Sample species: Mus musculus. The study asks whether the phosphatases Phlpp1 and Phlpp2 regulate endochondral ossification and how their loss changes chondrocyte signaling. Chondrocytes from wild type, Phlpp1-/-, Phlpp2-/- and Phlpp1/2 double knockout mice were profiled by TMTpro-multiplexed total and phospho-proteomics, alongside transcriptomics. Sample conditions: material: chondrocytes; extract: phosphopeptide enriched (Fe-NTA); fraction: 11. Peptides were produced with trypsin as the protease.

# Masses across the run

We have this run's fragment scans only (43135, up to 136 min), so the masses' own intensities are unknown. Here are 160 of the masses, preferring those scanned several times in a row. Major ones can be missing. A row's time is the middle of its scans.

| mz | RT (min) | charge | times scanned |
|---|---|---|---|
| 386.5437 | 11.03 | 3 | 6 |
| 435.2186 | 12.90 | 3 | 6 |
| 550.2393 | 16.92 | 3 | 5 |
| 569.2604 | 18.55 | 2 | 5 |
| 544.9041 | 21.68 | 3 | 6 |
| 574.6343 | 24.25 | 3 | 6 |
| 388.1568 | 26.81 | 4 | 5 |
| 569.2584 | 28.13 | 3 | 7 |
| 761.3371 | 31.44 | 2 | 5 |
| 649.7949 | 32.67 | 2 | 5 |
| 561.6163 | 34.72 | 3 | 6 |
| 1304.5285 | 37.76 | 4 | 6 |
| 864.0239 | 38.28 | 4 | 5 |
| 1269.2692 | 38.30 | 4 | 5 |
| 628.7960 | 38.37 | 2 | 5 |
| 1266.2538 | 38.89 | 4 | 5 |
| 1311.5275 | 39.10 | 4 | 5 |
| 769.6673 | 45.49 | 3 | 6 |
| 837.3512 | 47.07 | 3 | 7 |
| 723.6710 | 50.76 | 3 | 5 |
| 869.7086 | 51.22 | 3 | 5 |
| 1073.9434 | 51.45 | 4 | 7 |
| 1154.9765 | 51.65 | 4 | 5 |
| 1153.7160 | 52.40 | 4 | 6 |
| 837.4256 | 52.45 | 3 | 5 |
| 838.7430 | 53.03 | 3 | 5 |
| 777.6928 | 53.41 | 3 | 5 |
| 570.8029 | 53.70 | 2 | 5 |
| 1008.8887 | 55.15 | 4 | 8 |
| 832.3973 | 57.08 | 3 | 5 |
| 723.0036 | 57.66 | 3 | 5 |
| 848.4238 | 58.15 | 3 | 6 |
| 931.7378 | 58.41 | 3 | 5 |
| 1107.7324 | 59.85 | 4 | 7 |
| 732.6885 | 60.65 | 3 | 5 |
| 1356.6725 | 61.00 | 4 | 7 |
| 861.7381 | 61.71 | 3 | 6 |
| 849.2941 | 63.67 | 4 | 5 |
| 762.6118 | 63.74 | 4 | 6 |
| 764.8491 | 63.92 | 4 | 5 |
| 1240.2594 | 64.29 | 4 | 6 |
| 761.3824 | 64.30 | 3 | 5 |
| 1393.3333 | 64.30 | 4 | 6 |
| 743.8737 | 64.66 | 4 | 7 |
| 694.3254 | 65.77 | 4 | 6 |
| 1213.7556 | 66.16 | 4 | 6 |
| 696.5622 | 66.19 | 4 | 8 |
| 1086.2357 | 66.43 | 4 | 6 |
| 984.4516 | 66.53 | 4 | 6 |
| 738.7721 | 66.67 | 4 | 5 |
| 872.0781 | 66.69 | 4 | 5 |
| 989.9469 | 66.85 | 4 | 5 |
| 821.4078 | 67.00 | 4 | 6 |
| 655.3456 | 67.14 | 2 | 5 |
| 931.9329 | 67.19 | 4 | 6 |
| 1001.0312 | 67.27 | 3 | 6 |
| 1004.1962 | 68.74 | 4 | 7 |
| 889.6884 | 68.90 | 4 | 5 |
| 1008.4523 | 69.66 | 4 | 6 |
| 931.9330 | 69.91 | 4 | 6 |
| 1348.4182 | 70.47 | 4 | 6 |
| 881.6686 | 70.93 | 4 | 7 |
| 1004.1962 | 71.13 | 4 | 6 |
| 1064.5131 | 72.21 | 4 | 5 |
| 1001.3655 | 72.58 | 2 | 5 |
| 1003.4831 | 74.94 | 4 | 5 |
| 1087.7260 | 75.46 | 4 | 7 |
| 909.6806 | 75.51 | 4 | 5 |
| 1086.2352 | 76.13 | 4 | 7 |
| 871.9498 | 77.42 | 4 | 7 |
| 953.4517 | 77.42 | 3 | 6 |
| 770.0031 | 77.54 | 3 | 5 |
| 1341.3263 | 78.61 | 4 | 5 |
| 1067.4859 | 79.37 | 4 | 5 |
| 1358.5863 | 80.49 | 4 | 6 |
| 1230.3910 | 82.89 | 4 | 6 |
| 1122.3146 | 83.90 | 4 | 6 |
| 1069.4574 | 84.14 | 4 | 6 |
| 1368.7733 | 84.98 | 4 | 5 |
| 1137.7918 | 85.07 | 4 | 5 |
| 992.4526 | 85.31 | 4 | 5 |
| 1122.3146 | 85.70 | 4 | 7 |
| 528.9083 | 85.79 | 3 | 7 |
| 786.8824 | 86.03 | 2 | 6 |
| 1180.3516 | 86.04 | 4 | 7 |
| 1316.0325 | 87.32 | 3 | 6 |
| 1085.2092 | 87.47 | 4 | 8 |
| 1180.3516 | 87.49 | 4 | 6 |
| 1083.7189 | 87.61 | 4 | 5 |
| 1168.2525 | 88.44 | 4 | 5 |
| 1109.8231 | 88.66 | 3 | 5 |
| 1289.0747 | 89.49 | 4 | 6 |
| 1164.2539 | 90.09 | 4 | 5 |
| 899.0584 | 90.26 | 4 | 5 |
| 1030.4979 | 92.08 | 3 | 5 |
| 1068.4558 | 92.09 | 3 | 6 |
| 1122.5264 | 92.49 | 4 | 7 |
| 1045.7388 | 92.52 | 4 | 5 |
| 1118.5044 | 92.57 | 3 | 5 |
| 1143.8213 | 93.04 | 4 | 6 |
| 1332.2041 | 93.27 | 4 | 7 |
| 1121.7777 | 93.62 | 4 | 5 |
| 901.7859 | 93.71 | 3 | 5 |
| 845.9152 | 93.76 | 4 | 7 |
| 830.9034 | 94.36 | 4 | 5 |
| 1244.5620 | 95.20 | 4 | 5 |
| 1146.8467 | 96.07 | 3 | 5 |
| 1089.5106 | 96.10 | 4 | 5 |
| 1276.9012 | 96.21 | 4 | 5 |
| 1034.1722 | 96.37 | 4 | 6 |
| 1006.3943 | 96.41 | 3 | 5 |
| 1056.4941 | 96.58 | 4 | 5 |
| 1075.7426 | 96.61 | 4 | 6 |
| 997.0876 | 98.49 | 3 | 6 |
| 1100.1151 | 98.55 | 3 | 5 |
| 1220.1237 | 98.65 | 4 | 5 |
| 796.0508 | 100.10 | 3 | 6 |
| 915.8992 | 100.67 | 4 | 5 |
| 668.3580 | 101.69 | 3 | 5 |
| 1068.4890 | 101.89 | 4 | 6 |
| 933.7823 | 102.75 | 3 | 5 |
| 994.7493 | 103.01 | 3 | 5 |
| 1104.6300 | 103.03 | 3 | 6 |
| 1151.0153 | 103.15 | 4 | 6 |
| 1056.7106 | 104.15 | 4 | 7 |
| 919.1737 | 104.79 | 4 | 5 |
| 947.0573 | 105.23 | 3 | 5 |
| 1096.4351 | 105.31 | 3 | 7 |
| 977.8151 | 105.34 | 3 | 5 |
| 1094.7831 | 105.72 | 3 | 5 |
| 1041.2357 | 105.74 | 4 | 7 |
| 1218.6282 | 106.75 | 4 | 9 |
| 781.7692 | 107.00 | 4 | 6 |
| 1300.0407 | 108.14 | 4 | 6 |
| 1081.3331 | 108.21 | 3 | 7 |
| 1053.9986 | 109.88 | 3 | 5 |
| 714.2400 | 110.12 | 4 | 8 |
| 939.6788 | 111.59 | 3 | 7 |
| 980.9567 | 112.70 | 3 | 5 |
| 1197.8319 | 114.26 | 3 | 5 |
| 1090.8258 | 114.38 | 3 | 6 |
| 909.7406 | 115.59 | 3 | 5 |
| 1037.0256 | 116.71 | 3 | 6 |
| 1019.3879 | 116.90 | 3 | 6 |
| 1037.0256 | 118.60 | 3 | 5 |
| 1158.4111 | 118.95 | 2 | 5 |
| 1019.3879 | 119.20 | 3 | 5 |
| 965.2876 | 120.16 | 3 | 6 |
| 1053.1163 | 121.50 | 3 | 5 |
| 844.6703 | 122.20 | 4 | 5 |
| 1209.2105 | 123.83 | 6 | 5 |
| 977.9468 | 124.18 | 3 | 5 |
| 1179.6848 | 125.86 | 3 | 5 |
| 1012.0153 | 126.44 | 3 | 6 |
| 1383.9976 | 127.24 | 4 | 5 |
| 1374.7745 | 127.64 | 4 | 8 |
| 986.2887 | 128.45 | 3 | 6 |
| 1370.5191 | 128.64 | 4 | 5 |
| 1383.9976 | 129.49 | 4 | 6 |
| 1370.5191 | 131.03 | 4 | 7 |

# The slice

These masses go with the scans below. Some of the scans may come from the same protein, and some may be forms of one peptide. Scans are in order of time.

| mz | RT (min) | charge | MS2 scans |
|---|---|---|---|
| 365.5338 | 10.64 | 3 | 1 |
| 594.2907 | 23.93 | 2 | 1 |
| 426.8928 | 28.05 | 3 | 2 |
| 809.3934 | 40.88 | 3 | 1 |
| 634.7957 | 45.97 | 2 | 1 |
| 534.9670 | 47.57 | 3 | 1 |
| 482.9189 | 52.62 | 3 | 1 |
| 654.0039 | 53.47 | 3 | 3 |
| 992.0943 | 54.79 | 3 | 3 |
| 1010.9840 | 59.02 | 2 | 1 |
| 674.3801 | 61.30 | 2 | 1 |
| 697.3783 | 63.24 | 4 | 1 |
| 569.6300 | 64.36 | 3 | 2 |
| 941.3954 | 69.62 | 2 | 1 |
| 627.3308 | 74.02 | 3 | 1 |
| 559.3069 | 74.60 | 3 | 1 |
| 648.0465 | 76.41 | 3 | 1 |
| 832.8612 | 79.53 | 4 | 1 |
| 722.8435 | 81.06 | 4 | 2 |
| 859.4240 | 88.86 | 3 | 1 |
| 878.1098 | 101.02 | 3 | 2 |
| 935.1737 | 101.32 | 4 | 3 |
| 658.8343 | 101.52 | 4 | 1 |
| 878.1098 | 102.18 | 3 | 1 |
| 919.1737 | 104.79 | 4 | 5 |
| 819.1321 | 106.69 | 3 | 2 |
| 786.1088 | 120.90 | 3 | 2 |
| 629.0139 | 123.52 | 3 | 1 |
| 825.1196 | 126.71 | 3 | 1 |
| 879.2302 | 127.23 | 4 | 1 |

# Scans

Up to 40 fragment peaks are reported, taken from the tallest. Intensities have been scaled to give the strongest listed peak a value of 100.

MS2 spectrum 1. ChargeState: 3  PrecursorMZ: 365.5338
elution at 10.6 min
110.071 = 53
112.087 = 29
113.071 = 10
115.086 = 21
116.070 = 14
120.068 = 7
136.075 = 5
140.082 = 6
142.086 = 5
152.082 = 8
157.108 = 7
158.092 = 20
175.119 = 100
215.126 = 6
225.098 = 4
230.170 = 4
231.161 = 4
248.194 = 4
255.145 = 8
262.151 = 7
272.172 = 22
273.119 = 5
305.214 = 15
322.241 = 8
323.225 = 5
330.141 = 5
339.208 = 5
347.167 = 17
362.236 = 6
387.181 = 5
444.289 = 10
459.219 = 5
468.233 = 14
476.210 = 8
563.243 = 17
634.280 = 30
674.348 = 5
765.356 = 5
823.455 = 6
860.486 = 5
Leading candidate: (+304.21)-RASEGDR - 99%
From: Tensin-3 (Tns3, Q5SSZ5)
Labelled peaks:
175.119 → y(1)
347.167 → y(3)
476.210 → y(4)
563.243 → y(5)
634.280 → y(6)
231.161 → b(1)²⁺
157.108 → y(1)-H2O
158.092 → y(1)-NH3
273.119 → y(2)-NH3
330.141 → y(3)-NH3
112.087 → Imm-R-NH3
305.214 → whole tag

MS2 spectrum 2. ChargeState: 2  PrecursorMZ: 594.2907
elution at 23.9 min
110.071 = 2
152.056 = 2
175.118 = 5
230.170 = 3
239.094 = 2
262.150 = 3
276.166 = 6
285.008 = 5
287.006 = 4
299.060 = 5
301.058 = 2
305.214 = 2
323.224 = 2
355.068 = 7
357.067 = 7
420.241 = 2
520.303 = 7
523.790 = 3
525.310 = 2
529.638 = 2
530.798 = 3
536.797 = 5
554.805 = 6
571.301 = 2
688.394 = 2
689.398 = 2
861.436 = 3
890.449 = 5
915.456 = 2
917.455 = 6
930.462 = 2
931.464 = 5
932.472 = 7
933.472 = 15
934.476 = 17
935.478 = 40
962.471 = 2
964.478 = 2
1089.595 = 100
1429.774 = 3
Leading candidate: (+304.21)-GGTPAGS(+79.97)TR - 85%
From: Dihydropyrimidinase-like 3 (Dpysl3, E9PWE8)
Labelled peaks:
175.118 → y(1)
276.166 → y(2)
520.303 → b(3)
688.394 → b(5)
305.214 → whole tag

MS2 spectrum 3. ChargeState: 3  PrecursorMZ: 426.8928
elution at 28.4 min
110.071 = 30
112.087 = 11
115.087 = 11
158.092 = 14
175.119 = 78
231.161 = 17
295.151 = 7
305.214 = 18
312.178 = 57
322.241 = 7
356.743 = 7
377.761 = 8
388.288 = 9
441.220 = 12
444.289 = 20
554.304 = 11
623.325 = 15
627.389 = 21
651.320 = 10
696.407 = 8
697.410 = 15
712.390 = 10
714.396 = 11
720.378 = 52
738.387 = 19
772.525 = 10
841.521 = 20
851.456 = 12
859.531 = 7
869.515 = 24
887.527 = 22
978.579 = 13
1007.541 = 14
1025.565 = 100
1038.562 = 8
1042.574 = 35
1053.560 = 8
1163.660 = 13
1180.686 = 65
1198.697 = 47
Leading candidate: (+304.21)-RPS(+79.97)LEHR - 99%
From: Fibroblast growth factor receptor substrate 2 (Frs2, Q8C180)
Labelled peaks:
175.119 → y(1)
312.178 → y(2)
441.220 → y(3)
554.304 → y(4)
231.161 → b(1)²⁺
158.092 → y(1)-NH3
295.151 → y(2)-NH3
623.325 → y(5)-H3PO4
720.378 → y(6)-H3PO4
627.389 → b(3)-H3PO4
869.515 → b(5)-H3PO4
110.071 → Imm-H
112.087 → Imm-R-NH3
305.214 → whole tag

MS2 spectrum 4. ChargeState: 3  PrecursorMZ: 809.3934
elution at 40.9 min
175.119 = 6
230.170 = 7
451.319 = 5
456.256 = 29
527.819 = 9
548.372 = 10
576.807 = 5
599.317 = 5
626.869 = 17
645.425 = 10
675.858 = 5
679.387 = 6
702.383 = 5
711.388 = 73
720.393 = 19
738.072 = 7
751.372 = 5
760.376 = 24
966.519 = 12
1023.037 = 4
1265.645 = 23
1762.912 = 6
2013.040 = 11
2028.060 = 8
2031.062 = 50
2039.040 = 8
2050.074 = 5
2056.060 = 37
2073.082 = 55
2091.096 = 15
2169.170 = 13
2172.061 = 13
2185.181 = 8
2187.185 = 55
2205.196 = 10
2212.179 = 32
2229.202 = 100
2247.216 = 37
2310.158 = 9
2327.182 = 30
Leading candidate: (+304.21)-GGT(+79.97)PAGSTRGS(+79.97)PTRPNPPVR - 25%; or (+304.21)-GGT(+79.97)PAGS(+79.97)TRGSPTRPNPPVR - 5%; or (+304.21)-GGTPAGS(+79.97)TRGS(+79.97)PTRPNPPVR - 5%; or (+304.21)-GGT(+79.97)PAGSTRGSPT(+79.97)RPNPPVR - 5%
From: Dihydropyrimidinase-like 3 (Dpysl3, E9PWE8), if the peptide is right
Labelled peaks for the leading candidate:
175.119 → y(1)
679.387 → y(6)

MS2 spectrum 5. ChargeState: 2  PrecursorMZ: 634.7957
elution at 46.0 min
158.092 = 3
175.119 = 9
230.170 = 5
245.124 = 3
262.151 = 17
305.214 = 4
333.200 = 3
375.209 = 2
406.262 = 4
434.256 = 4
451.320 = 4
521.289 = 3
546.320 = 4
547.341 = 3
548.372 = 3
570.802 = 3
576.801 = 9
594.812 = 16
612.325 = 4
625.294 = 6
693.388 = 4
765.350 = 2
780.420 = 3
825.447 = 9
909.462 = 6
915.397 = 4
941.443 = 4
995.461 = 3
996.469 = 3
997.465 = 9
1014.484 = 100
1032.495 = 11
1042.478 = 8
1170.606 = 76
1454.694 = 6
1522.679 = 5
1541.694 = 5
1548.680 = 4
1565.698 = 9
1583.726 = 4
Leading candidate: (+304.21)-TAS(+79.97)FSESR - 98%
From: ATP-citrate synthase (Acly, Q91V92)
Labelled peaks:
175.119 → y(1)
262.151 → y(2)
625.294 → y(5)
406.262 → b(1)
158.092 → y(1)-NH3
245.124 → y(2)-NH3
765.350 → y(7)-H3PO4
546.320 → b(3)-H3PO4
693.388 → b(4)-H3PO4
780.420 → b(5)-H3PO4
909.462 → b(6)-H3PO4
305.214 → whole tag

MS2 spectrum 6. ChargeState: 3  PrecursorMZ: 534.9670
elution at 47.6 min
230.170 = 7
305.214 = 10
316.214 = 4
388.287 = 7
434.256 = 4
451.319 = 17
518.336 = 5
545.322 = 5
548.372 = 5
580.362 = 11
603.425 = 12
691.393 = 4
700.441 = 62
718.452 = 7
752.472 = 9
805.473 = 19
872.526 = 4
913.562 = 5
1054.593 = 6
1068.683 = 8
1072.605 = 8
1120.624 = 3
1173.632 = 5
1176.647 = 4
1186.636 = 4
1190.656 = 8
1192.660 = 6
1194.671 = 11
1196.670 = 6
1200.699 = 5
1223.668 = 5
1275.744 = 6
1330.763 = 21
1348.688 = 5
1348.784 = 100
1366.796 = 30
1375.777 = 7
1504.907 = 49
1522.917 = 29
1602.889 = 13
Leading candidate: (+304.21)-RGLS(+79.97)PQEK(+304.21) - 99%
From: Tensin-3 (Tns3, Q5SSZ5)
Labelled peaks:
451.319 → y(1)
580.362 → y(2)
805.473 → y(4)
518.336 → b(2)
316.214 → b(3)²⁺
691.393 → y(3)-NH3
700.441 → b(4)-H3PO4
1054.593 → b(7)-H3PO4
603.425 → a(3)
1602.889 → p
305.214 → whole tag

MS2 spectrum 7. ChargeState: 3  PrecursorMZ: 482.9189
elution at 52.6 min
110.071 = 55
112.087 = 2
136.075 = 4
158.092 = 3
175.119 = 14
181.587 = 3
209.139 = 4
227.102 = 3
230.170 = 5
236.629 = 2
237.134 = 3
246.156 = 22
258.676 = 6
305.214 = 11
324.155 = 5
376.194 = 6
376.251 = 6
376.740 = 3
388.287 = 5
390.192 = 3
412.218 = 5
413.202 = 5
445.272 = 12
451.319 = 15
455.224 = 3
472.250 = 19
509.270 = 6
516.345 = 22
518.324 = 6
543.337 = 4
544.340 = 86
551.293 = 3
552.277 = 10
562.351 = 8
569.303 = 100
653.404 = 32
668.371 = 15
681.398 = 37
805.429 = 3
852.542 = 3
Leading candidate: (+304.21)-AS(+79.97)VHVPPEAR - 99%
From: Fibroblast growth factor receptor substrate 2 (Frs2, Q8C180)
Labelled peaks:
175.119 → y(1)
246.156 → y(2)
472.250 → y(4)
236.629 → y(4)²⁺
569.303 → y(5)
668.371 → y(6)
805.429 → y(7)
376.251 → b(1)
390.192 → b(4)²⁺
158.092 → y(1)-NH3
455.224 → y(4)-NH3
551.293 → y(5)-H2O
552.277 → y(5)-NH3
445.272 → b(2)-H3PO4
544.340 → b(3)-H3PO4
681.398 → b(4)-H3PO4
209.139 → int(VH-CO)
227.102 → int(PE)
237.134 → int(VH)
324.155 → int(PPE)
110.071 → Imm-H
112.087 → Imm-R-NH3
305.214 → whole tag

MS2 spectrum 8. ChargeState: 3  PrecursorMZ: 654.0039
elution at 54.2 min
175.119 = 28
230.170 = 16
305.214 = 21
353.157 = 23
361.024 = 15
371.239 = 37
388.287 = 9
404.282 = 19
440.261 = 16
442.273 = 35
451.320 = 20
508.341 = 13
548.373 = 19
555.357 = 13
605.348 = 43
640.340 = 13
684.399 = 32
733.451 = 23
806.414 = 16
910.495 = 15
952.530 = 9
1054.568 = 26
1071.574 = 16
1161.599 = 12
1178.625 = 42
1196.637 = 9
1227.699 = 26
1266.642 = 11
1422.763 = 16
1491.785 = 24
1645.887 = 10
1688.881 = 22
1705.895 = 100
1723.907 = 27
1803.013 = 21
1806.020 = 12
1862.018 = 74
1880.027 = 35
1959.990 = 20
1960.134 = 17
Leading candidate: (+304.21)-HIEPELAGRDS(+79.97)PVR - 99%
From: Vacuolar fusion protein CCZ1 homolog (Ccz1, Q8C1Y8)
Labelled peaks:
175.119 → y(1)
371.239 → y(3)
442.273 → b(1)
555.357 → b(2)
684.399 → b(3)
910.495 → b(5)
1422.763 → b(10)
440.261 → y(4)-H3PO4
952.530 → y(9)-H3PO4
1178.625 → y(11)-H3PO4
1491.785 → b(11)-H3PO4
1959.990 → p
305.214 → whole tag

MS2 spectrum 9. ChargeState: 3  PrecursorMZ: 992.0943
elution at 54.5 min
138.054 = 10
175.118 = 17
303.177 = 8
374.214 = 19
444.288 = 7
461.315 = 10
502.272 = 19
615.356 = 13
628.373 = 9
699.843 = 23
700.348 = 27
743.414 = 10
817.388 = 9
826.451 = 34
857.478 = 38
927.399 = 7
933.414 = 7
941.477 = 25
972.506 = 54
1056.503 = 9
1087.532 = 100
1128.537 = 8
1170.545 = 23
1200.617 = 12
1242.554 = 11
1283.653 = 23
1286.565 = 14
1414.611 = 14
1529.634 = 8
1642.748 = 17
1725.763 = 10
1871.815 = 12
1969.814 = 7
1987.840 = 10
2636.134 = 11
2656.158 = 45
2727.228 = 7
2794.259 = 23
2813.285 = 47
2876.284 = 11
Leading candidate: (+304.21)-RPSPDDDLT(+79.97)DEDNDDM(+15.99)QLQAQR - 99%
From: E3 ubiquitin-protein ligase NEDD4 (Nedd4, P46935)
Labelled peaks:
175.118 → y(1)
303.177 → y(2)
374.214 → y(3)
502.272 → y(4)
615.356 → y(5)
743.414 → y(6)
461.315 → b(1)
857.478 → b(5)
972.506 → b(6)
1087.532 → b(7)
1200.617 → b(8)
826.451 → y(7)-CH4SO
941.477 → y(8)-CH4SO
1056.503 → y(9)-CH4SO
1170.545 → y(10)-CH4SO
1414.611 → y(12)-CH4SO
1529.634 → y(13)-CH4SO
628.373 → b(3)-NH3
1283.653 → b(9)-H3PO4
699.843 → b(10)-H3PO4²⁺
1642.748 → b(12)-H3PO4
1871.815 → b(14)-H3PO4
700.348 → b(10)-H3PO4²⁺ 13C

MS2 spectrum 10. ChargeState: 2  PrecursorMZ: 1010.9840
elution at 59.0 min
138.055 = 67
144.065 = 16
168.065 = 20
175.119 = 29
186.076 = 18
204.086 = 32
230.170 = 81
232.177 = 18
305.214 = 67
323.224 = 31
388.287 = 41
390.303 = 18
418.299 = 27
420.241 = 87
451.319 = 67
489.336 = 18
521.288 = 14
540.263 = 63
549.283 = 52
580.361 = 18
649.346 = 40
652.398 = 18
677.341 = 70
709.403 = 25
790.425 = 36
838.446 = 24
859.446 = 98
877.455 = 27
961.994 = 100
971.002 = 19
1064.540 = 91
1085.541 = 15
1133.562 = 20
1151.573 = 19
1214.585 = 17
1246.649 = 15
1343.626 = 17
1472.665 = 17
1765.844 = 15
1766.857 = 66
Leading candidate: (+304.21)-DEQLS(+79.97)PEEEEK(+304.21) - 99%
From: Fos-related antigen 2 (Fosl2, P47930)
Labelled peaks:
451.319 → y(1)
580.361 → y(2)
709.403 → y(3)
838.446 → y(4)
1064.540 → y(6)
420.241 → b(1)
549.283 → b(2)
677.341 → b(3)
790.425 → b(4)
1133.562 → y(7)-H3PO4
1246.649 → y(8)-H3PO4
859.446 → b(5)-H3PO4
1085.541 → b(7)-H3PO4
1214.585 → b(8)-H3PO4
1343.626 → b(9)-H3PO4
521.288 → a(2)
649.346 → a(3)
961.994 → p-H3PO4²⁺
305.214 → whole tag

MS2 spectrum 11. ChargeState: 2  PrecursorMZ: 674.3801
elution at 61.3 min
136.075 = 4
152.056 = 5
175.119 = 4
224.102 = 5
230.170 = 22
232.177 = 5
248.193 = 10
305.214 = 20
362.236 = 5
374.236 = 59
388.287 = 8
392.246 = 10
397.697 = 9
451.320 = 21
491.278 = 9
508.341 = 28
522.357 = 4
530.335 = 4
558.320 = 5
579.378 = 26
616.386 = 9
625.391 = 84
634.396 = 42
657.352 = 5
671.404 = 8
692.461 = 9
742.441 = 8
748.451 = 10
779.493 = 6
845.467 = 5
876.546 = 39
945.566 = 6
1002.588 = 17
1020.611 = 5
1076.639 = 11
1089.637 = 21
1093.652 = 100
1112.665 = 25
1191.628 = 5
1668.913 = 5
Leading candidate: (+304.21)-S(+79.97)PSLAGK(+304.21) - 99%
From: Microtubule cross-linking factor 1 (Mtcl1, Q3UHU5)
Labelled peaks:
451.320 → y(1)
508.341 → y(2)
579.378 → y(3)
692.461 → y(4)
779.493 → y(5)
876.546 → y(6)
558.320 → b(3)-H3PO4
671.404 → b(4)-H3PO4
742.441 → b(5)-H3PO4
625.391 → p-H3PO4²⁺
305.214 → whole tag

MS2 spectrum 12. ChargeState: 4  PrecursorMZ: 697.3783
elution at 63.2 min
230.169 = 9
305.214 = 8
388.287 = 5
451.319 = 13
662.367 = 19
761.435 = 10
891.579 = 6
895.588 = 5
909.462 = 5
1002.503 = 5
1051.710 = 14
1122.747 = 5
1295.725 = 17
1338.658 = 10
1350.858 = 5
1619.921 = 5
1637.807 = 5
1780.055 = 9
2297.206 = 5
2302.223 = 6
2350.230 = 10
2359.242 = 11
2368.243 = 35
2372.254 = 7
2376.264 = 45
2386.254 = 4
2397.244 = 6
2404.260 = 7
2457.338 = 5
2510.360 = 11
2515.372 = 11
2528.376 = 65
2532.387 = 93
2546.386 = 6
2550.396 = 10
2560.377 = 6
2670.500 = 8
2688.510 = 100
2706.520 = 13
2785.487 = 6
Leading candidate: (+304.21)-TAS(+79.97)FSESRADEVAPAK(+304.21)K(+304.21) - 35%; or (+304.21)-TASFS(+79.97)ESRADEVAPAK(+304.21)K(+304.21) - 25%; or (+304.21)-T(+79.97)ASFSESRADEVAPAK(+304.21)K(+304.21) - 20%; or (+304.21)-TASFSES(+79.97)RADEVAPAK(+304.21)K(+304.21) - 10%
From: ATP-citrate synthase (Acly, Q91V92)
Labelled peaks for the leading candidate:
451.319 → y(1)
1051.710 → y(4)
1122.747 → y(5)
1350.858 → y(7)
1780.055 → y(11)
909.462 → b(6)-H3PO4
1338.658 → b(10)-H3PO4
1637.807 → b(13)-H3PO4
305.214 → whole tag

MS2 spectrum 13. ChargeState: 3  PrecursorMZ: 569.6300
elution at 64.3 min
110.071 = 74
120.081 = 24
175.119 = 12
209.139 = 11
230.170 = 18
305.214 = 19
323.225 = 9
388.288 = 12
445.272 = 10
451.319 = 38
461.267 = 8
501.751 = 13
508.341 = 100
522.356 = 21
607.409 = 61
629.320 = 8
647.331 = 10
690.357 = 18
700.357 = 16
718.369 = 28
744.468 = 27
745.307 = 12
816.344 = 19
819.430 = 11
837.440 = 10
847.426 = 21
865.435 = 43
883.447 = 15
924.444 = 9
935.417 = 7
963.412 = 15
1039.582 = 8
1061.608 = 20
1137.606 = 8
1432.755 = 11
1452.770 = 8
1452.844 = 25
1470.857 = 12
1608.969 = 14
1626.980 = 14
Leading candidate: (+304.21)-S(+79.97)SGEAFHVGK(+304.21) - 65%; or (+304.21)-SS(+79.97)GEAFHVGK(+304.21) - 35%
From: Alpha-2-HS-glycoprotein (AHSG, P12763, Bos taurus), a common contaminant
Labelled peaks for the leading candidate:
451.319 → y(1)
508.341 → y(2)
607.409 → y(3)
744.468 → y(4)
745.307 → b(4)
816.344 → b(5)
963.412 → b(6)
461.267 → b(2)-H3PO4
647.331 → b(4)-H3PO4
718.369 → b(5)-H3PO4
865.435 → b(6)-H3PO4
501.751 → b(7)-H3PO4²⁺
935.417 → a(6)
110.071 → Imm-H
120.081 → Imm-F
305.214 → whole tag

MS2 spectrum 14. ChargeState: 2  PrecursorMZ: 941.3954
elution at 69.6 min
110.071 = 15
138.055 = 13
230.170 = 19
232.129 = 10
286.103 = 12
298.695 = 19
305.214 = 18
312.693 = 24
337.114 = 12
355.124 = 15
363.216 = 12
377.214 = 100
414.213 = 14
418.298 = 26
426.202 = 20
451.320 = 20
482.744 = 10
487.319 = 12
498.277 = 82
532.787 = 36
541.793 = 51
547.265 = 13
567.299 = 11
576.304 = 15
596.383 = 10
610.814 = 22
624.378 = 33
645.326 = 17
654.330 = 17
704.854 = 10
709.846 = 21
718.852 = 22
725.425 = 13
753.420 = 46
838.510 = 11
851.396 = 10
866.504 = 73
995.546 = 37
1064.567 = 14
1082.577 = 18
Leading candidate: (+304.21)-IS(+79.97)HELESSSS(+79.97)EVN - 45%; or (+304.21)-IS(+79.97)HELESSS(+79.97)SEVN - 35%; or (+304.21)-IS(+79.97)HELESS(+79.97)SSEVN - 15%
From: Osteopontin (Spp1, P10923)
Labelled peaks for the leading candidate:
232.129 → y(2)
418.298 → b(1)
851.396 → b(4)
547.265 → b(6)²⁺
487.319 → b(2)-H3PO4
624.378 → b(3)-H3PO4
753.420 → b(4)-H3PO4
866.504 → b(5)-H3PO4
995.546 → b(6)-H3PO4
498.277 → b(6)-H3PO4²⁺
1082.577 → b(7)-H3PO4
541.793 → b(7)-H3PO4²⁺
110.071 → Imm-H
305.214 → whole tag

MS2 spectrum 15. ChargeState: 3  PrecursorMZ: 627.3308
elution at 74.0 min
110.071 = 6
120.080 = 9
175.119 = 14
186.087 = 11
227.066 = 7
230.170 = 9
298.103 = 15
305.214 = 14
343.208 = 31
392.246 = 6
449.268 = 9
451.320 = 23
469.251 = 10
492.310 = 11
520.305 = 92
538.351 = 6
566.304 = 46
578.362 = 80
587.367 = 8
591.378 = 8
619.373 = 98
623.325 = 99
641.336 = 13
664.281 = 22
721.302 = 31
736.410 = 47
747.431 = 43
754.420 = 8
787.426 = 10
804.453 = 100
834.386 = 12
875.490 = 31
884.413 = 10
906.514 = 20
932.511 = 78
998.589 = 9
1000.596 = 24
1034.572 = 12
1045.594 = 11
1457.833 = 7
Leading candidate: no confident match

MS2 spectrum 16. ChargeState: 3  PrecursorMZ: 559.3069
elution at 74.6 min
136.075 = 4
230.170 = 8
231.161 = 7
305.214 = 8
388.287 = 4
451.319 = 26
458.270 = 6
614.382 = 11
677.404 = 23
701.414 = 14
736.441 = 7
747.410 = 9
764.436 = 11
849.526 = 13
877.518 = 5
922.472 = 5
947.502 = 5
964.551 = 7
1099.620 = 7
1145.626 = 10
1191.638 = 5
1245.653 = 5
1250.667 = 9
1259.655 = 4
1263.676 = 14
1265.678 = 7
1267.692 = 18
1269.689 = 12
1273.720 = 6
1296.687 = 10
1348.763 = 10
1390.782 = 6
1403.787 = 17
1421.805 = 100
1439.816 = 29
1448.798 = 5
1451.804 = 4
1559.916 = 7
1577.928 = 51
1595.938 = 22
Leading candidate: (+304.21)-RFS(+79.97)SLSYK(+304.21) - 65%; or (+304.21)-RFSS(+79.97)LSYK(+304.21) - 35%
From: Phosphoprotein associated with glycosphingolipid-enriched microdomains 1 (Pag1, Q3U1F9)
Labelled peaks for the leading candidate:
451.319 → y(1)
614.382 → y(2)
701.414 → y(3)
231.161 → b(1)²⁺
677.404 → b(3)-H3PO4
764.436 → b(4)-H3PO4
877.518 → b(5)-H3PO4
964.551 → b(6)-H3PO4
136.075 → Imm-Y
305.214 → whole tag

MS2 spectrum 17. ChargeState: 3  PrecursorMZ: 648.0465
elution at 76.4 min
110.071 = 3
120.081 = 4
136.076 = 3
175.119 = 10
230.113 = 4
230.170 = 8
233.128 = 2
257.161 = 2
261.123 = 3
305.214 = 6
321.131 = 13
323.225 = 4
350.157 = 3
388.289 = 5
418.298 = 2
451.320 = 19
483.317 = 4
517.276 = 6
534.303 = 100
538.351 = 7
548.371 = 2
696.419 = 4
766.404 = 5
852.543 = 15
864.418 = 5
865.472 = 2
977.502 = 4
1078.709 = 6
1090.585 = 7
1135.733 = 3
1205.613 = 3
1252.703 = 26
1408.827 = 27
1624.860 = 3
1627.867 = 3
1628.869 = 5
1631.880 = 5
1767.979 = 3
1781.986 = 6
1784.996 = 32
Leading candidate: (+304.21)-K(+304.21)DILGASDPYVR - 99%
From: E3 ubiquitin-protein ligase NEDD4 (Nedd4, P46935)
Labelled peaks:
175.119 → y(1)
534.303 → y(4)
864.418 → y(8)
977.502 → y(9)
1090.585 → y(10)
1205.613 → y(11)
852.543 → b(2)
483.317 → b(3)²⁺
1078.709 → b(4)
1135.733 → b(5)
1408.827 → b(8)
257.161 → y(2)-NH3
517.276 → y(4)-NH3
233.128 → int(PY-CO)
261.123 → int(PY)
136.076 → Imm-Y
305.214 → whole tag

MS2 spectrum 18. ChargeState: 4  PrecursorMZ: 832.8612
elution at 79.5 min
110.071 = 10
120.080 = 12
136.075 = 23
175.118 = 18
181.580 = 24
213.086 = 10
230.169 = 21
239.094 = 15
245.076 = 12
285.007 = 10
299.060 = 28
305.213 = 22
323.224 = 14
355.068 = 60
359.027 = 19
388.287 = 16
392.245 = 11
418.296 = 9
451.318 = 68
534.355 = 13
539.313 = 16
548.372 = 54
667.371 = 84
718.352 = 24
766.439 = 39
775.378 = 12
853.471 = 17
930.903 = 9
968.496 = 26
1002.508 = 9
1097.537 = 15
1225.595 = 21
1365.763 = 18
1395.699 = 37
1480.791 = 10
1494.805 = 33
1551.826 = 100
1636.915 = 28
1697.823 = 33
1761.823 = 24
Leading candidate: (+304.21)-SFQVSDEQY(+79.97)PDATDEDLTS(+79.97)HM(+15.99)K(+304.21) isolated at M+1 - 40%; or (+304.21)-SFQVSDEQY(+79.97)PDAT(+79.97)DEDLTSHM(+15.99)K(+304.21) isolated at M+1 - 25%; or (+304.21)-SFQVSDEQY(+79.97)PDATDEDLT(+79.97)SHM(+15.99)K(+304.21) isolated at M+1 - 20%
From: Osteopontin (Spp1, P10923)
Labelled peaks for the leading candidate:
451.318 → y(1)
392.245 → b(1)
539.313 → b(2)
667.371 → b(3)
766.439 → b(4)
853.471 → b(5)
968.496 → b(6)
1097.537 → b(7)
1225.595 → b(8)
534.355 → y(2)-CH4SO
775.378 → y(11)-H3PO4²⁺
1761.823 → y(13)-H3PO4
110.071 → Imm-H
120.080 → Imm-F
136.075 → Imm-Y
305.213 → whole tag

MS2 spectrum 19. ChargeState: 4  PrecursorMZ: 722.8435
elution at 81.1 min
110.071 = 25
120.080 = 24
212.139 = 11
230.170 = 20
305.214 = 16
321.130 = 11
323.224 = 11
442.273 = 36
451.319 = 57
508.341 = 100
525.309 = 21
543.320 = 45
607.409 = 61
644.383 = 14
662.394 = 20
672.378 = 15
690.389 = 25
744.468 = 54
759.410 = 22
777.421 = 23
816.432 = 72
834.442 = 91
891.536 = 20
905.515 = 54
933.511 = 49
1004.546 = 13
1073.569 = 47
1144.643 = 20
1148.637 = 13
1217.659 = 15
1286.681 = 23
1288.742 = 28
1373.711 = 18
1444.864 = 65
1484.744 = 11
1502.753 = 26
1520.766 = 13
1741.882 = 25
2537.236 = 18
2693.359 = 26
Leading candidate: (+304.21)-HTFSGVAS(+79.97)VESSS(+79.97)GEAFHVGK(+304.21) - 40%; or (+304.21)-HTFSGVAS(+79.97)VES(+79.97)SSGEAFHVGK(+304.21) - 20%; or (+304.21)-HTFSGVASVES(+79.97)SS(+79.97)GEAFHVGK(+304.21) - 10%; or (+304.21)-HTFSGVAS(+79.97)VESS(+79.97)SGEAFHVGK(+304.21) - 10%
From: Alpha-2-HS-glycoprotein (AHSG, P12763, Bos taurus), a common contaminant
Labelled peaks for the leading candidate:
451.319 → y(1)
508.341 → y(2)
607.409 → y(3)
744.468 → y(4)
891.536 → y(5)
1148.637 → y(8)
442.273 → b(1)
543.320 → b(2)
690.389 → b(3)
777.421 → b(4)
834.442 → b(5)
933.511 → b(6)
1004.546 → b(7)
1217.659 → y(9)-H3PO4
1520.766 → y(12)-H3PO4
525.309 → b(2)-H2O
672.378 → b(3)-H2O
759.410 → b(4)-H2O
816.432 → b(5)-H2O
1073.569 → b(8)-H3PO4
662.394 → a(3)
905.515 → a(6)
110.071 → Imm-H
120.080 → Imm-F
305.214 → whole tag

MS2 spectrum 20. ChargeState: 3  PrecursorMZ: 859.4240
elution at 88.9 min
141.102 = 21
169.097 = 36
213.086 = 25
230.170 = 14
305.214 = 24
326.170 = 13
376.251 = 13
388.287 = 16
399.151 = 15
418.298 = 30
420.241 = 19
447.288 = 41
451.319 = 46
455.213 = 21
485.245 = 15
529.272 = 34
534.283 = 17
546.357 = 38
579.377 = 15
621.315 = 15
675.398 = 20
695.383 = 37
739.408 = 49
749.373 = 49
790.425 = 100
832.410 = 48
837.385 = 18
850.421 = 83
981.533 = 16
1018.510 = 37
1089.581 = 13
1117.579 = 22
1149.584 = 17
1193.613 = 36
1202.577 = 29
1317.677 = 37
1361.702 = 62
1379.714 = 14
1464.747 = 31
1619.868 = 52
Leading candidate: (+304.21)-DNSQTPAVPAPDLEPIPS(+79.97)TSR - 45%; or (+304.21)-DNSQTPAVPAPDLEPIPSTS(+79.97)R - 40%; or (+304.21)-DNSQTPAVPAPDLEPIPST(+79.97)SR - 15%
From: Multiple PDZ domain protein (Mpdz, Q8VBX6)
Labelled peaks for the leading candidate:
837.385 → y(7)
420.241 → b(1)
534.283 → b(2)
621.315 → b(3)
749.373 → b(4)
850.421 → b(5)
1018.510 → b(7)
1117.579 → b(8)
529.272 → y(5)-H3PO4
739.408 → y(7)-H3PO4
981.533 → y(9)-H3PO4
1193.613 → y(11)-H3PO4
1361.702 → y(13)-H3PO4
832.410 → b(5)-H2O
1089.581 → a(8)
141.102 → int(PA-CO)
169.097 → int(PA)
213.086 → int(PD)
326.170 → int(PDL)
455.213 → int(PDLE)
305.214 → whole tag

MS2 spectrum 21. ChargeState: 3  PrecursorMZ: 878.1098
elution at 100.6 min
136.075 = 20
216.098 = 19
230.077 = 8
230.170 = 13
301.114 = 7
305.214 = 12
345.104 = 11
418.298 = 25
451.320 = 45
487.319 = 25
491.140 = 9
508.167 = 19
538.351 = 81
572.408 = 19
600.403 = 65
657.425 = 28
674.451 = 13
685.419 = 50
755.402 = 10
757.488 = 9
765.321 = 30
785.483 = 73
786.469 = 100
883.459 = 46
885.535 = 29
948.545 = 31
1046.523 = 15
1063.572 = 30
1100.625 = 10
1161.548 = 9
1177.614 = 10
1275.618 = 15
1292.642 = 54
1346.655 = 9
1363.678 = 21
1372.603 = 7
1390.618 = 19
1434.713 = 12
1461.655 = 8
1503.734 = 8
Leading candidate: (+304.21)-LS(+79.97)IGQYDNDAASQVTFSK(+304.21) - 99%
From: Tensin-3 (Tns3, Q5SSZ5)
Labelled peaks:
451.320 → y(1)
538.351 → y(2)
685.419 → y(3)
786.469 → y(4)
885.535 → y(5)
1100.625 → y(7)
418.298 → b(1)
755.402 → b(4)
883.459 → b(5)
1046.523 → b(6)
1161.548 → b(7)
1390.618 → b(9)
1461.655 → b(10)
487.319 → b(2)-H3PO4
600.403 → b(3)-H3PO4
657.425 → b(4)-H3PO4
785.483 → b(5)-H3PO4
948.545 → b(6)-H3PO4
1063.572 → b(7)-H3PO4
1177.614 → b(8)-H3PO4
1292.642 → b(9)-H3PO4
1372.603 → b(9)-H2O
1363.678 → b(10)-H3PO4
1434.713 → b(11)-H3PO4
216.098 → int(SQ)
230.077 → int(DN)
301.114 → int(NDA)
345.104 → int(DND)
508.167 → int(YDND)
136.075 → Imm-Y
305.214 → whole tag

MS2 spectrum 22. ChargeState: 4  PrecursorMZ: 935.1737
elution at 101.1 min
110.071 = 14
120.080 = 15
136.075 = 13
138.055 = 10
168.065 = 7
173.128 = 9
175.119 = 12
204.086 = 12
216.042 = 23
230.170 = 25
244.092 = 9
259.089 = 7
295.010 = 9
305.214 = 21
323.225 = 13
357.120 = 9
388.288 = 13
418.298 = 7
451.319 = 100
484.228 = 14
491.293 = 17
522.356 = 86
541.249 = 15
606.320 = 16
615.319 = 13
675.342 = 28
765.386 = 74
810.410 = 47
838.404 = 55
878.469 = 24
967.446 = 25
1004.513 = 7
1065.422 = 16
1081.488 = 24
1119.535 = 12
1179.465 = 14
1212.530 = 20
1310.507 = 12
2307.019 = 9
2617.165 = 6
Leading candidate: (+304.21)-WDS(+79.97)YENMSADGEVLHTQGPVDGSLY(+79.97)AK(+304.21) - 99%
From: Tensin-3 (Tns3, Q5SSZ5)
Labelled peaks:
451.319 → y(1)
522.356 → y(2)
765.386 → y(3)
878.469 → y(4)
810.410 → y(12)²⁺
491.293 → b(1)
606.320 → b(2)
1065.422 → b(5)
1179.465 → b(6)
1310.507 → b(7)
1004.513 → y(6)-H2O
1119.535 → y(7)-H2O
675.342 → b(3)-H3PO4
838.404 → b(4)-H3PO4
967.446 → b(5)-H3PO4
1081.488 → b(6)-H3PO4
1212.530 → b(7)-H3PO4
2307.019 → b(18)-H3PO4
244.092 → int(EN)
357.120 → int(LY(+79.97))
110.071 → Imm-H
136.075 → Imm-Y
216.042 → Imm-Y(ph)
305.214 → whole tag

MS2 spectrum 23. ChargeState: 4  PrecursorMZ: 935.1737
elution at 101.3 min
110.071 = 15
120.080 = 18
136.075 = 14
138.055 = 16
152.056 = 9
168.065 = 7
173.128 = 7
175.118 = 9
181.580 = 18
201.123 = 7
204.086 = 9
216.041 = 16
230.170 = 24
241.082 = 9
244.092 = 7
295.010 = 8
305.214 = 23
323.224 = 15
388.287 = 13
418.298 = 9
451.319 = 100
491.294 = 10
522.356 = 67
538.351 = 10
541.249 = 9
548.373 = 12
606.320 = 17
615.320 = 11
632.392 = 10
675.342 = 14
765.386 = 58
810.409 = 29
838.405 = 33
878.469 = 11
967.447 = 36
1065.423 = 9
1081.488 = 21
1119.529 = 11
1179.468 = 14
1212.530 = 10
The same precursor as scan 22 and at about the same time. The peaks in common include that scan's b(2), b(5), b(6), y(1), y(2), y(3), y(4) and y(12)²⁺.
Leading candidate: (+304.21)-WDS(+79.97)YENMSADGEVLHTQGPVDGSLY(+79.97)AK(+304.21) - 90%
From: Tensin-3 (Tns3, Q5SSZ5)
Labelled peaks:
451.319 → y(1)
522.356 → y(2)
765.386 → y(3)
878.469 → y(4)
810.409 → y(12)²⁺
491.294 → b(1)
606.320 → b(2)
1065.423 → b(5)
1179.468 → b(6)
675.342 → b(3)-H3PO4
838.405 → b(4)-H3PO4
967.447 → b(5)-H3PO4
1081.488 → b(6)-H3PO4
1212.530 → b(7)-H3PO4
173.128 → int(SL-CO)
201.123 → int(SL)
244.092 → int(EN)
110.071 → Imm-H
136.075 → Imm-Y
216.041 → Imm-Y(ph)
305.214 → whole tag

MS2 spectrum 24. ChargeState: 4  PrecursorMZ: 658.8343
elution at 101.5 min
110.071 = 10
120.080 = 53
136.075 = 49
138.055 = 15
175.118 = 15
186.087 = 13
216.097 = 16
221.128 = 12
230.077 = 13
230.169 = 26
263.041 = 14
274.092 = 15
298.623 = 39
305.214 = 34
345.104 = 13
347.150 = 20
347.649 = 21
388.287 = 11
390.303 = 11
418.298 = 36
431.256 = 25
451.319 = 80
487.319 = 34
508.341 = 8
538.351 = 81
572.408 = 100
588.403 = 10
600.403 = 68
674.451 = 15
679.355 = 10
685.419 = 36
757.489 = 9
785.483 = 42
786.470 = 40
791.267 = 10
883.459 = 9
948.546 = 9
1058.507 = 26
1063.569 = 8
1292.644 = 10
Same neutral mass as scan 21, at another charge. The peaks in common include scan 21's b(1), b(5), y(1), y(2), y(3) and y(4).
Leading candidate: (+304.21)-LS(+79.97)IGQYDNDAASQVTFSK(+304.21) - 99%
From: Tensin-3 (Tns3, Q5SSZ5)
Labelled peaks:
451.319 → y(1)
538.351 → y(2)
685.419 → y(3)
786.470 → y(4)
418.298 → b(1)
883.459 → b(5)
487.319 → b(2)-H3PO4
600.403 → b(3)-H3PO4
785.483 → b(5)-H3PO4
948.546 → b(6)-H3PO4
1063.569 → b(7)-H3PO4
1292.644 → b(9)-H3PO4
390.303 → a(1)
186.087 → int(GQ)
216.097 → int(SQ)
230.077 → int(DN)
345.104 → int(DND)
120.080 → Imm-F
136.075 → Imm-Y
305.214 → whole tag

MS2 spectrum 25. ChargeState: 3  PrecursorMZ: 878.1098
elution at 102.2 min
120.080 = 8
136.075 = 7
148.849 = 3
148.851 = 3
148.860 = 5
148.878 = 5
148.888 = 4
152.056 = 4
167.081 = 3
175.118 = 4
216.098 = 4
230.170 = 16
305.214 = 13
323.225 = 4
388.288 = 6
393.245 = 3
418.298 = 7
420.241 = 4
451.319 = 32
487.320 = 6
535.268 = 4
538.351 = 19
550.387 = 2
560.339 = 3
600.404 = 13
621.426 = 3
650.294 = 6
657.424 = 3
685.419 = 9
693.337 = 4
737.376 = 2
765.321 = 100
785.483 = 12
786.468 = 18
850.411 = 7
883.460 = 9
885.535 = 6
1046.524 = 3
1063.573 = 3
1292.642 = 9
Same precursor as scan 21, but 2 min later. The peaks in common include scan 21's b(1), b(5), b(6), y(1), y(2), y(3), y(4) and y(5).
Leading candidate: (+304.21)-LS(+79.97)IGQYDNDAASQVTFSK(+304.21) - 99%
From: Tensin-3 (Tns3, Q5SSZ5)
Labelled peaks:
451.319 → y(1)
538.351 → y(2)
685.419 → y(3)
786.468 → y(4)
885.535 → y(5)
418.298 → b(1)
883.460 → b(5)
1046.524 → b(6)
487.320 → b(2)-H3PO4
600.404 → b(3)-H3PO4
657.424 → b(4)-H3PO4
785.483 → b(5)-H3PO4
1063.573 → b(7)-H3PO4
1292.642 → b(9)-H3PO4
216.098 → int(SQ)
120.080 → Imm-F
136.075 → Imm-Y
305.214 → whole tag

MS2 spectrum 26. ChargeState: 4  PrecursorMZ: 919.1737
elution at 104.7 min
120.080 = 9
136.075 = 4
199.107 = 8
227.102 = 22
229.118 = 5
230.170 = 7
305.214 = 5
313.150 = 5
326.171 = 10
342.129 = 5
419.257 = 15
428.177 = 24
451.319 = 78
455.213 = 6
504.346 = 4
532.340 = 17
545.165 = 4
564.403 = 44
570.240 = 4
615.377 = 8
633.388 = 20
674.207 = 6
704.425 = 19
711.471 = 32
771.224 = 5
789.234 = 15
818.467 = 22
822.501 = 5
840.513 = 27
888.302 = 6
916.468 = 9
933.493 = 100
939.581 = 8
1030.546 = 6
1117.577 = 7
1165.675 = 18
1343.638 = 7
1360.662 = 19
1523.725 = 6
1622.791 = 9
Leading candidate: (+304.21)-NLTANDPSQDYVAS(+79.97)DC(+57.02)EEDPEVEFLK(+304.21) - 99%
From: Corepressor interacting with RBPJ 1 (Cir1, Q9DA19)
Labelled peaks:
451.319 → y(1)
564.403 → y(2)
711.471 → y(3)
840.513 → y(4)
939.581 → y(5)
1165.675 → y(7)
419.257 → b(1)
532.340 → b(2)
633.388 → b(3)
704.425 → b(4)
818.467 → b(5)
933.493 → b(6)
1030.546 → b(7)
1117.577 → b(8)
1360.662 → b(10)
1523.725 → b(11)
1622.791 → b(12)
822.501 → y(4)-H2O
615.377 → b(3)-H2O
916.468 → b(6)-NH3
1343.638 → b(10)-NH3
504.346 → a(2)
199.107 → int(PE-CO)
227.102 → int(PE)
229.118 → int(EV)
313.150 → int(PSQ)
326.171 → int(PEV)
342.129 → int(EDP)
428.177 → int(DPSQ)
455.213 → int(PEVE)
120.080 → Imm-F
136.075 → Imm-Y
305.214 → whole tag

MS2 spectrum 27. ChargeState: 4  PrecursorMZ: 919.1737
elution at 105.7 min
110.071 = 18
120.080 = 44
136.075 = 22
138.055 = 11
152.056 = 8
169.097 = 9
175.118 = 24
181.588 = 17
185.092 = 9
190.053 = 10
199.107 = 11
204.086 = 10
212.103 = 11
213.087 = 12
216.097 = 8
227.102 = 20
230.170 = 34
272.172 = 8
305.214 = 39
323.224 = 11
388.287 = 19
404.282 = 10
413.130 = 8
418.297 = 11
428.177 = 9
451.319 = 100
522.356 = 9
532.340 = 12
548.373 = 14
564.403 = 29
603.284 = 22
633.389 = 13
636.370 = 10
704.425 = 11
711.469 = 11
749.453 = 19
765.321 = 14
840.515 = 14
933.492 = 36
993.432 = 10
Leading candidate: (+304.21)-NLTANDPS(+79.97)QDYVASDC(+57.02)EEDPEVEFLK(+304.21) - 35%; or (+304.21)-NLTANDPSQDYVAS(+79.97)DC(+57.02)EEDPEVEFLK(+304.21) - 30%; or (+304.21)-NLTANDPSQDY(+79.97)VASDC(+57.02)EEDPEVEFLK(+304.21) - 25%
From: Corepressor interacting with RBPJ 1 (Cir1, Q9DA19)
Labelled peaks for the leading candidate:
451.319 → y(1)
564.403 → y(2)
711.469 → y(3)
840.515 → y(4)
532.340 → b(2)
633.389 → b(3)
704.425 → b(4)
933.492 → b(6)
185.092 → int(DP-CO)
199.107 → int(PE-CO)
213.087 → int(DP)
227.102 → int(PE)
120.080 → Imm-F
136.075 → Imm-Y
305.214 → whole tag

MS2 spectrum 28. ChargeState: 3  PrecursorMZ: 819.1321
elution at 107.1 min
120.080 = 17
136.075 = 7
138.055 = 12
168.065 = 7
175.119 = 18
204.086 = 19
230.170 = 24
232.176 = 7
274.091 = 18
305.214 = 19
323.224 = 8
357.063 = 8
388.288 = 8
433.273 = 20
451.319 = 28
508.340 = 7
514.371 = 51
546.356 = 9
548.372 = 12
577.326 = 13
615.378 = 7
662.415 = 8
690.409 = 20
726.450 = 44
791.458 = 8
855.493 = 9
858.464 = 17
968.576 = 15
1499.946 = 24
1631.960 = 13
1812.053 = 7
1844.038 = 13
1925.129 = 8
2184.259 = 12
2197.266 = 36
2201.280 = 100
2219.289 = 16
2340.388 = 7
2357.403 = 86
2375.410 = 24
Leading candidate: (+304.21)-QIS(+79.97)QDVK(+304.21)LEPDILLR - 99%
From: AMP deaminase 2 (Ampd2, Q9DBT5)
Labelled peaks:
175.119 → y(1)
514.371 → y(4)
726.450 → y(6)
855.493 → y(7)
968.576 → y(8)
1499.946 → y(10)
433.273 → b(1)
546.356 → b(2)
1812.053 → y(13)-H3PO4
1925.129 → y(14)-H3PO4
615.378 → b(3)-H3PO4
858.464 → b(5)-H3PO4
1631.960 → b(9)-H3PO4
1844.038 → b(11)-H3PO4
305.214 → whole tag

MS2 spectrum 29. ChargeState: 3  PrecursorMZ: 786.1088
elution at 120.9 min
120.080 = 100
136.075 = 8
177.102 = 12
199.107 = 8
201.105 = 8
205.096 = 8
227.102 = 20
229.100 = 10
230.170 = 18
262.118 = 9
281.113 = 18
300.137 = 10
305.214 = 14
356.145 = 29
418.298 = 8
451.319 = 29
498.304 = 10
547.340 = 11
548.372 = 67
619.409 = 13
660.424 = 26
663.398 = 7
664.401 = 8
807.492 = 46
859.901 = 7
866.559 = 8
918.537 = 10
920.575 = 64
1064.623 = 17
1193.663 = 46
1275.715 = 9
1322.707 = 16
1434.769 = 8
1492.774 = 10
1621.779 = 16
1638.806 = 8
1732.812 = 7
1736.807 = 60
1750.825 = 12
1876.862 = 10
Leading candidate: (+304.21)-LELFLPEEYPMAAPK(+304.21) - 99%
From: Ubiquitin-conjugating enzyme E2 N (Ube2n, P61089)
Labelled peaks:
451.319 → y(1)
548.372 → y(2)
619.409 → y(3)
918.537 → y(6)
418.298 → b(1)
547.340 → b(2)
660.424 → b(3)
807.492 → b(4)
920.575 → b(5)
1275.715 → b(8)
199.107 → int(PE-CO)
201.105 → int(PM-CO)
227.102 → int(PE)
229.100 → int(PM)
300.137 → int(PMA)
356.145 → int(PEE)
120.080 → Imm-F
136.075 → Imm-Y
305.214 → whole tag

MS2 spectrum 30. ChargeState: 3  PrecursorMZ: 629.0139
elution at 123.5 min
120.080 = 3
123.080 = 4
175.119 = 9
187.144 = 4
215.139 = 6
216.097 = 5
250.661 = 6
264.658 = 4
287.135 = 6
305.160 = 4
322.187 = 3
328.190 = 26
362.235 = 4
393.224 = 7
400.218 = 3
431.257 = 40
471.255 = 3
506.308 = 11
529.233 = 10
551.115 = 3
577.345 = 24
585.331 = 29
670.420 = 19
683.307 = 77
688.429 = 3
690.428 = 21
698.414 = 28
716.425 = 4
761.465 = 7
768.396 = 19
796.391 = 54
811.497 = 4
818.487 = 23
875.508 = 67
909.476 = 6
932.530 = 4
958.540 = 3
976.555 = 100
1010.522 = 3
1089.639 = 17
Leading candidate: (+304.21)-GS(+79.97)PGLITGGALALAFR - 99%
From: Inositol 1,4,5-trisphosphate receptor-interacting protein-like 2 (Itpripl2, Q3UV16)
Labelled peaks:
175.119 → y(1)
322.187 → y(2)
393.224 → y(3)
506.308 → y(4)
577.345 → y(5)
690.428 → y(6)
761.465 → y(7)
818.487 → y(8)
875.508 → y(9)
976.555 → y(10)
1089.639 → y(11)
362.235 → b(1)
529.233 → b(2)
683.307 → b(4)
796.391 → b(5)
909.476 → b(6)
1010.522 → b(7)
305.160 → y(2)-NH3
958.540 → y(10)-H2O
431.257 → b(2)-H3PO4
585.331 → b(4)-H3PO4
698.414 → b(5)-H3PO4
811.497 → b(6)-H3PO4
768.396 → a(5)
187.144 → int(IT-CO)
215.139 → int(IT)
216.097 → int(TGG)
287.135 → int(TGGA)
120.080 → Imm-F

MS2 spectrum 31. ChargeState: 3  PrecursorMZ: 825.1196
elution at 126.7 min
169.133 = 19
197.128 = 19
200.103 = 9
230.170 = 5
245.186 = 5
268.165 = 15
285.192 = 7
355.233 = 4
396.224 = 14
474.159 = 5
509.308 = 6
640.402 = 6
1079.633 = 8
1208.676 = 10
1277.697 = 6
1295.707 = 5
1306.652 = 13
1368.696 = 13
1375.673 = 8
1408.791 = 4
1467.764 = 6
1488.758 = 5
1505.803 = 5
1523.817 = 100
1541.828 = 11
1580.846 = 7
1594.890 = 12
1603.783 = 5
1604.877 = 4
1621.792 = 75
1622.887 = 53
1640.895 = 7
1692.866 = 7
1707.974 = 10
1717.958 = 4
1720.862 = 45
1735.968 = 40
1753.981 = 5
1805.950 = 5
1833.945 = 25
Leading candidate: (+304.21)-SGES(+79.97)K(+304.21)ESLDVIPVAQLL - 80%; or (+304.21)-S(+79.97)GESK(+304.21)ESLDVIPVAQLL - 15%
From: Osteopontin (Spp1, P10923)
Labelled peaks for the leading candidate:
245.186 → y(2)
640.402 → y(6)
1306.652 → b(6)
1621.792 → b(9)
1720.862 → b(10)
1833.945 → b(11)
355.233 → y(3)-H2O
1079.633 → b(5)-H3PO4
1208.676 → b(6)-H3PO4
1295.707 → b(7)-H3PO4
1375.673 → b(7)-H2O
1408.791 → b(8)-H3PO4
1488.758 → b(8)-H2O
1523.817 → b(9)-H3PO4
1603.783 → b(9)-H2O
1622.887 → b(10)-H3PO4
1735.968 → b(11)-H3PO4
1692.866 → a(10)
1805.950 → a(11)
169.133 → int(PV-CO)
197.128 → int(PV)
200.103 → int(AQ)
268.165 → int(PVA)
396.224 → int(PVAQ)
509.308 → int(PVAQL)

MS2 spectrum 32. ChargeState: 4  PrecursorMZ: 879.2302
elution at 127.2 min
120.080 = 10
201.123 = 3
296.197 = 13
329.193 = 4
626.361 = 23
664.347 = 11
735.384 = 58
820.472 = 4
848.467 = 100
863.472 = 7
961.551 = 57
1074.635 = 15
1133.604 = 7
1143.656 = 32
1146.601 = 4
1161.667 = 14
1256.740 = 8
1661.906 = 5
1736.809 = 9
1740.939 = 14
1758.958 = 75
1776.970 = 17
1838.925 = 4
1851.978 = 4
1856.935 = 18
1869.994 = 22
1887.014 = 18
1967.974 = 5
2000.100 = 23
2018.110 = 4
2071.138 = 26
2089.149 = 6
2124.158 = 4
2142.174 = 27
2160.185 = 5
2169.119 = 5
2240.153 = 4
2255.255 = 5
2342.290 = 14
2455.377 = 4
Leading candidate: (+304.21)-TEEAILISLAALQPGLTQVGSRPAS(+79.97)PLSGPR - 95%
From: 28S rRNA (uridine-N(3))-methyltransferase (Spout1, Q3UHX9)
Labelled peaks:
329.193 → y(3)
626.361 → y(6)
1856.935 → y(18)
2169.119 → y(21)
2240.153 → y(22)
664.347 → b(3)
735.384 → b(4)
848.467 → b(5)
961.551 → b(6)
1074.635 → b(7)
1161.667 → b(8)
863.472 → y(9)-H3PO4
1661.906 → y(17)-H3PO4
1758.958 → y(18)-H3PO4
1838.925 → y(18)-H2O
1887.014 → y(19)-H3PO4
1967.974 → y(19)-NH3
2000.100 → y(20)-H3PO4
2071.138 → y(21)-H3PO4
2142.174 → y(22)-H3PO4
2255.255 → y(23)-H3PO4
2342.290 → y(24)-H3PO4
2455.377 → y(25)-H3PO4
1143.656 → b(8)-H2O
1256.740 → b(9)-H2O
820.472 → a(5)
201.123 → int(IS)

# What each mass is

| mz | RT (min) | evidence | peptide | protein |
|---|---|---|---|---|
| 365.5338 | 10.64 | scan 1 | (+304.21)-RASEGDR | Tns3 |
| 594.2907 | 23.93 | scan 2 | (+304.21)-GGTPAGS(+79.97)TR | Dpysl3 |
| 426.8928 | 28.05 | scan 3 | (+304.21)-RPS(+79.97)LEHR | Frs2 |
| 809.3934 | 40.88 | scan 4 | (+304.21)-GGT(+79.97)PAGSTRGS(+79.97)PTRPNPPVR (only a guess) | Dpysl3, if the peptide is right |
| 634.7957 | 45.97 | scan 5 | (+304.21)-TAS(+79.97)FSESR | Acly |
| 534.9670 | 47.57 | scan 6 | (+304.21)-RGLS(+79.97)PQEK(+304.21) | Tns3 |
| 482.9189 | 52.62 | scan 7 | (+304.21)-AS(+79.97)VHVPPEAR | Frs2 |
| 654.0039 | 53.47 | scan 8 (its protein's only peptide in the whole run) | (+304.21)-HIEPELAGRDS(+79.97)PVR | Ccz1 (rests on one peptide) |
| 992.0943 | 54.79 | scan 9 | (+304.21)-RPSPDDDLT(+79.97)DEDNDDM(+15.99)QLQAQR | Nedd4 |
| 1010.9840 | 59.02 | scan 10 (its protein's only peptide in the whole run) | (+304.21)-DEQLS(+79.97)PEEEEK(+304.21) | Fosl2 (rests on one peptide) |
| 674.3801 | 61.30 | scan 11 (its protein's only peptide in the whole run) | (+304.21)-S(+79.97)PSLAGK(+304.21) | Mtcl1 (rests on one peptide) |
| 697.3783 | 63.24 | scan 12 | (+304.21)-TAS(+79.97)FSESRADEVAPAK(+304.21)K(+304.21) (site uncertain) | Acly |
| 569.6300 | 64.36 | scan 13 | (+304.21)-S(+79.97)SGEAFHVGK(+304.21) (site uncertain) | AHSG of Bos taurus, a contaminant |
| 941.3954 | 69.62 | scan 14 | (+304.21)-IS(+79.97)HELESSSS(+79.97)EVN (site uncertain) | Spp1 |
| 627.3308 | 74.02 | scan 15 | unassigned | - |
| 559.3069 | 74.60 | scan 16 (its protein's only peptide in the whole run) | (+304.21)-RFS(+79.97)SLSYK(+304.21) (site uncertain) | Pag1 (rests on one peptide) |
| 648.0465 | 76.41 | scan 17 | (+304.21)-K(+304.21)DILGASDPYVR | Nedd4 |
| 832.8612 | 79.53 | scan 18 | (+304.21)-SFQVSDEQY(+79.97)PDATDEDLTS(+79.97)HM(+15.99)K(+304.21) isolated at M+1 (site uncertain) | Spp1 |
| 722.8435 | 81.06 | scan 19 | (+304.21)-HTFSGVAS(+79.97)VESSS(+79.97)GEAFHVGK(+304.21) (site uncertain) | AHSG of Bos taurus, a contaminant |
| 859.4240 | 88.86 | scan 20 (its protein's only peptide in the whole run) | (+304.21)-DNSQTPAVPAPDLEPIPS(+79.97)TSR (site uncertain) | Mpdz (rests on one peptide) |
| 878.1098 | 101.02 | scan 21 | (+304.21)-LS(+79.97)IGQYDNDAASQVTFSK(+304.21) | Tns3 |
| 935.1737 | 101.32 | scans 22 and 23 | (+304.21)-WDS(+79.97)YENMSADGEVLHTQGPVDGSLY(+79.97)AK(+304.21) | Tns3 |
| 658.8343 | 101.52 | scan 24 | (+304.21)-LS(+79.97)IGQYDNDAASQVTFSK(+304.21) | Tns3 |
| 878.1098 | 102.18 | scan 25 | (+304.21)-LS(+79.97)IGQYDNDAASQVTFSK(+304.21) | Tns3 |
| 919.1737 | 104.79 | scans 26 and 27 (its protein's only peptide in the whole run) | (+304.21)-NLTANDPSQDYVAS(+79.97)DC(+57.02)EEDPEVEFLK(+304.21) | Cir1 (rests on one peptide) |
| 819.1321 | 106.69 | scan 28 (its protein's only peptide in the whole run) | (+304.21)-QIS(+79.97)QDVK(+304.21)LEPDILLR | Ampd2 (rests on one peptide) |
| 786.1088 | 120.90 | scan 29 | (+304.21)-LELFLPEEYPMAAPK(+304.21) | Ube2n |
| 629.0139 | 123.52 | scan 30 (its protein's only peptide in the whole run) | (+304.21)-GS(+79.97)PGLITGGALALAFR | Itpripl2 (rests on one peptide) |
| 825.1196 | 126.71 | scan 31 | (+304.21)-SGES(+79.97)K(+304.21)ESLDVIPVAQLL (site uncertain) | Spp1 |
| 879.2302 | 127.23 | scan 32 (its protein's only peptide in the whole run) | (+304.21)-TEEAILISLAALQPGLTQVGSRPAS(+79.97)PLSGPR | Spout1 (rests on one peptide) |

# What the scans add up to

- Scans 1, 6, 21, 22, 23, 24 and 25: 4 peptides of Tensin-3 (Tns3, Q5SSZ5). These scans cover residues 330-356, 415-422, 768-785 and 1098-1104 of its 1440 residues.
- Scans 3 and 7: 2 peptides of Fibroblast growth factor receptor substrate 2 (Frs2, Q8C180). These scans cover residues 210-219 and 426-432 of its 508 residues.
- Scans 5 and 12: 2 peptides of ATP-citrate synthase (Acly, Q91V92). These scans cover residues 453-469 of its 1091 residues.
- Scans 9 and 17: 2 peptides of E3 ubiquitin-protein ligase NEDD4 (Nedd4, P46935). These scans cover residues 93-104 and 279-300 of its 887 residues.
- Scans 13 and 19: 2 peptides of Alpha-2-HS-glycoprotein (AHSG, P12763, Bos taurus), a common contaminant. These scans cover residues 313-333 of its 359 residues.
- Scans 14, 18 and 31: 3 peptides of Osteopontin (Spp1, P10923). These scans cover residues 158-196 and 282-294 of its 294 residues.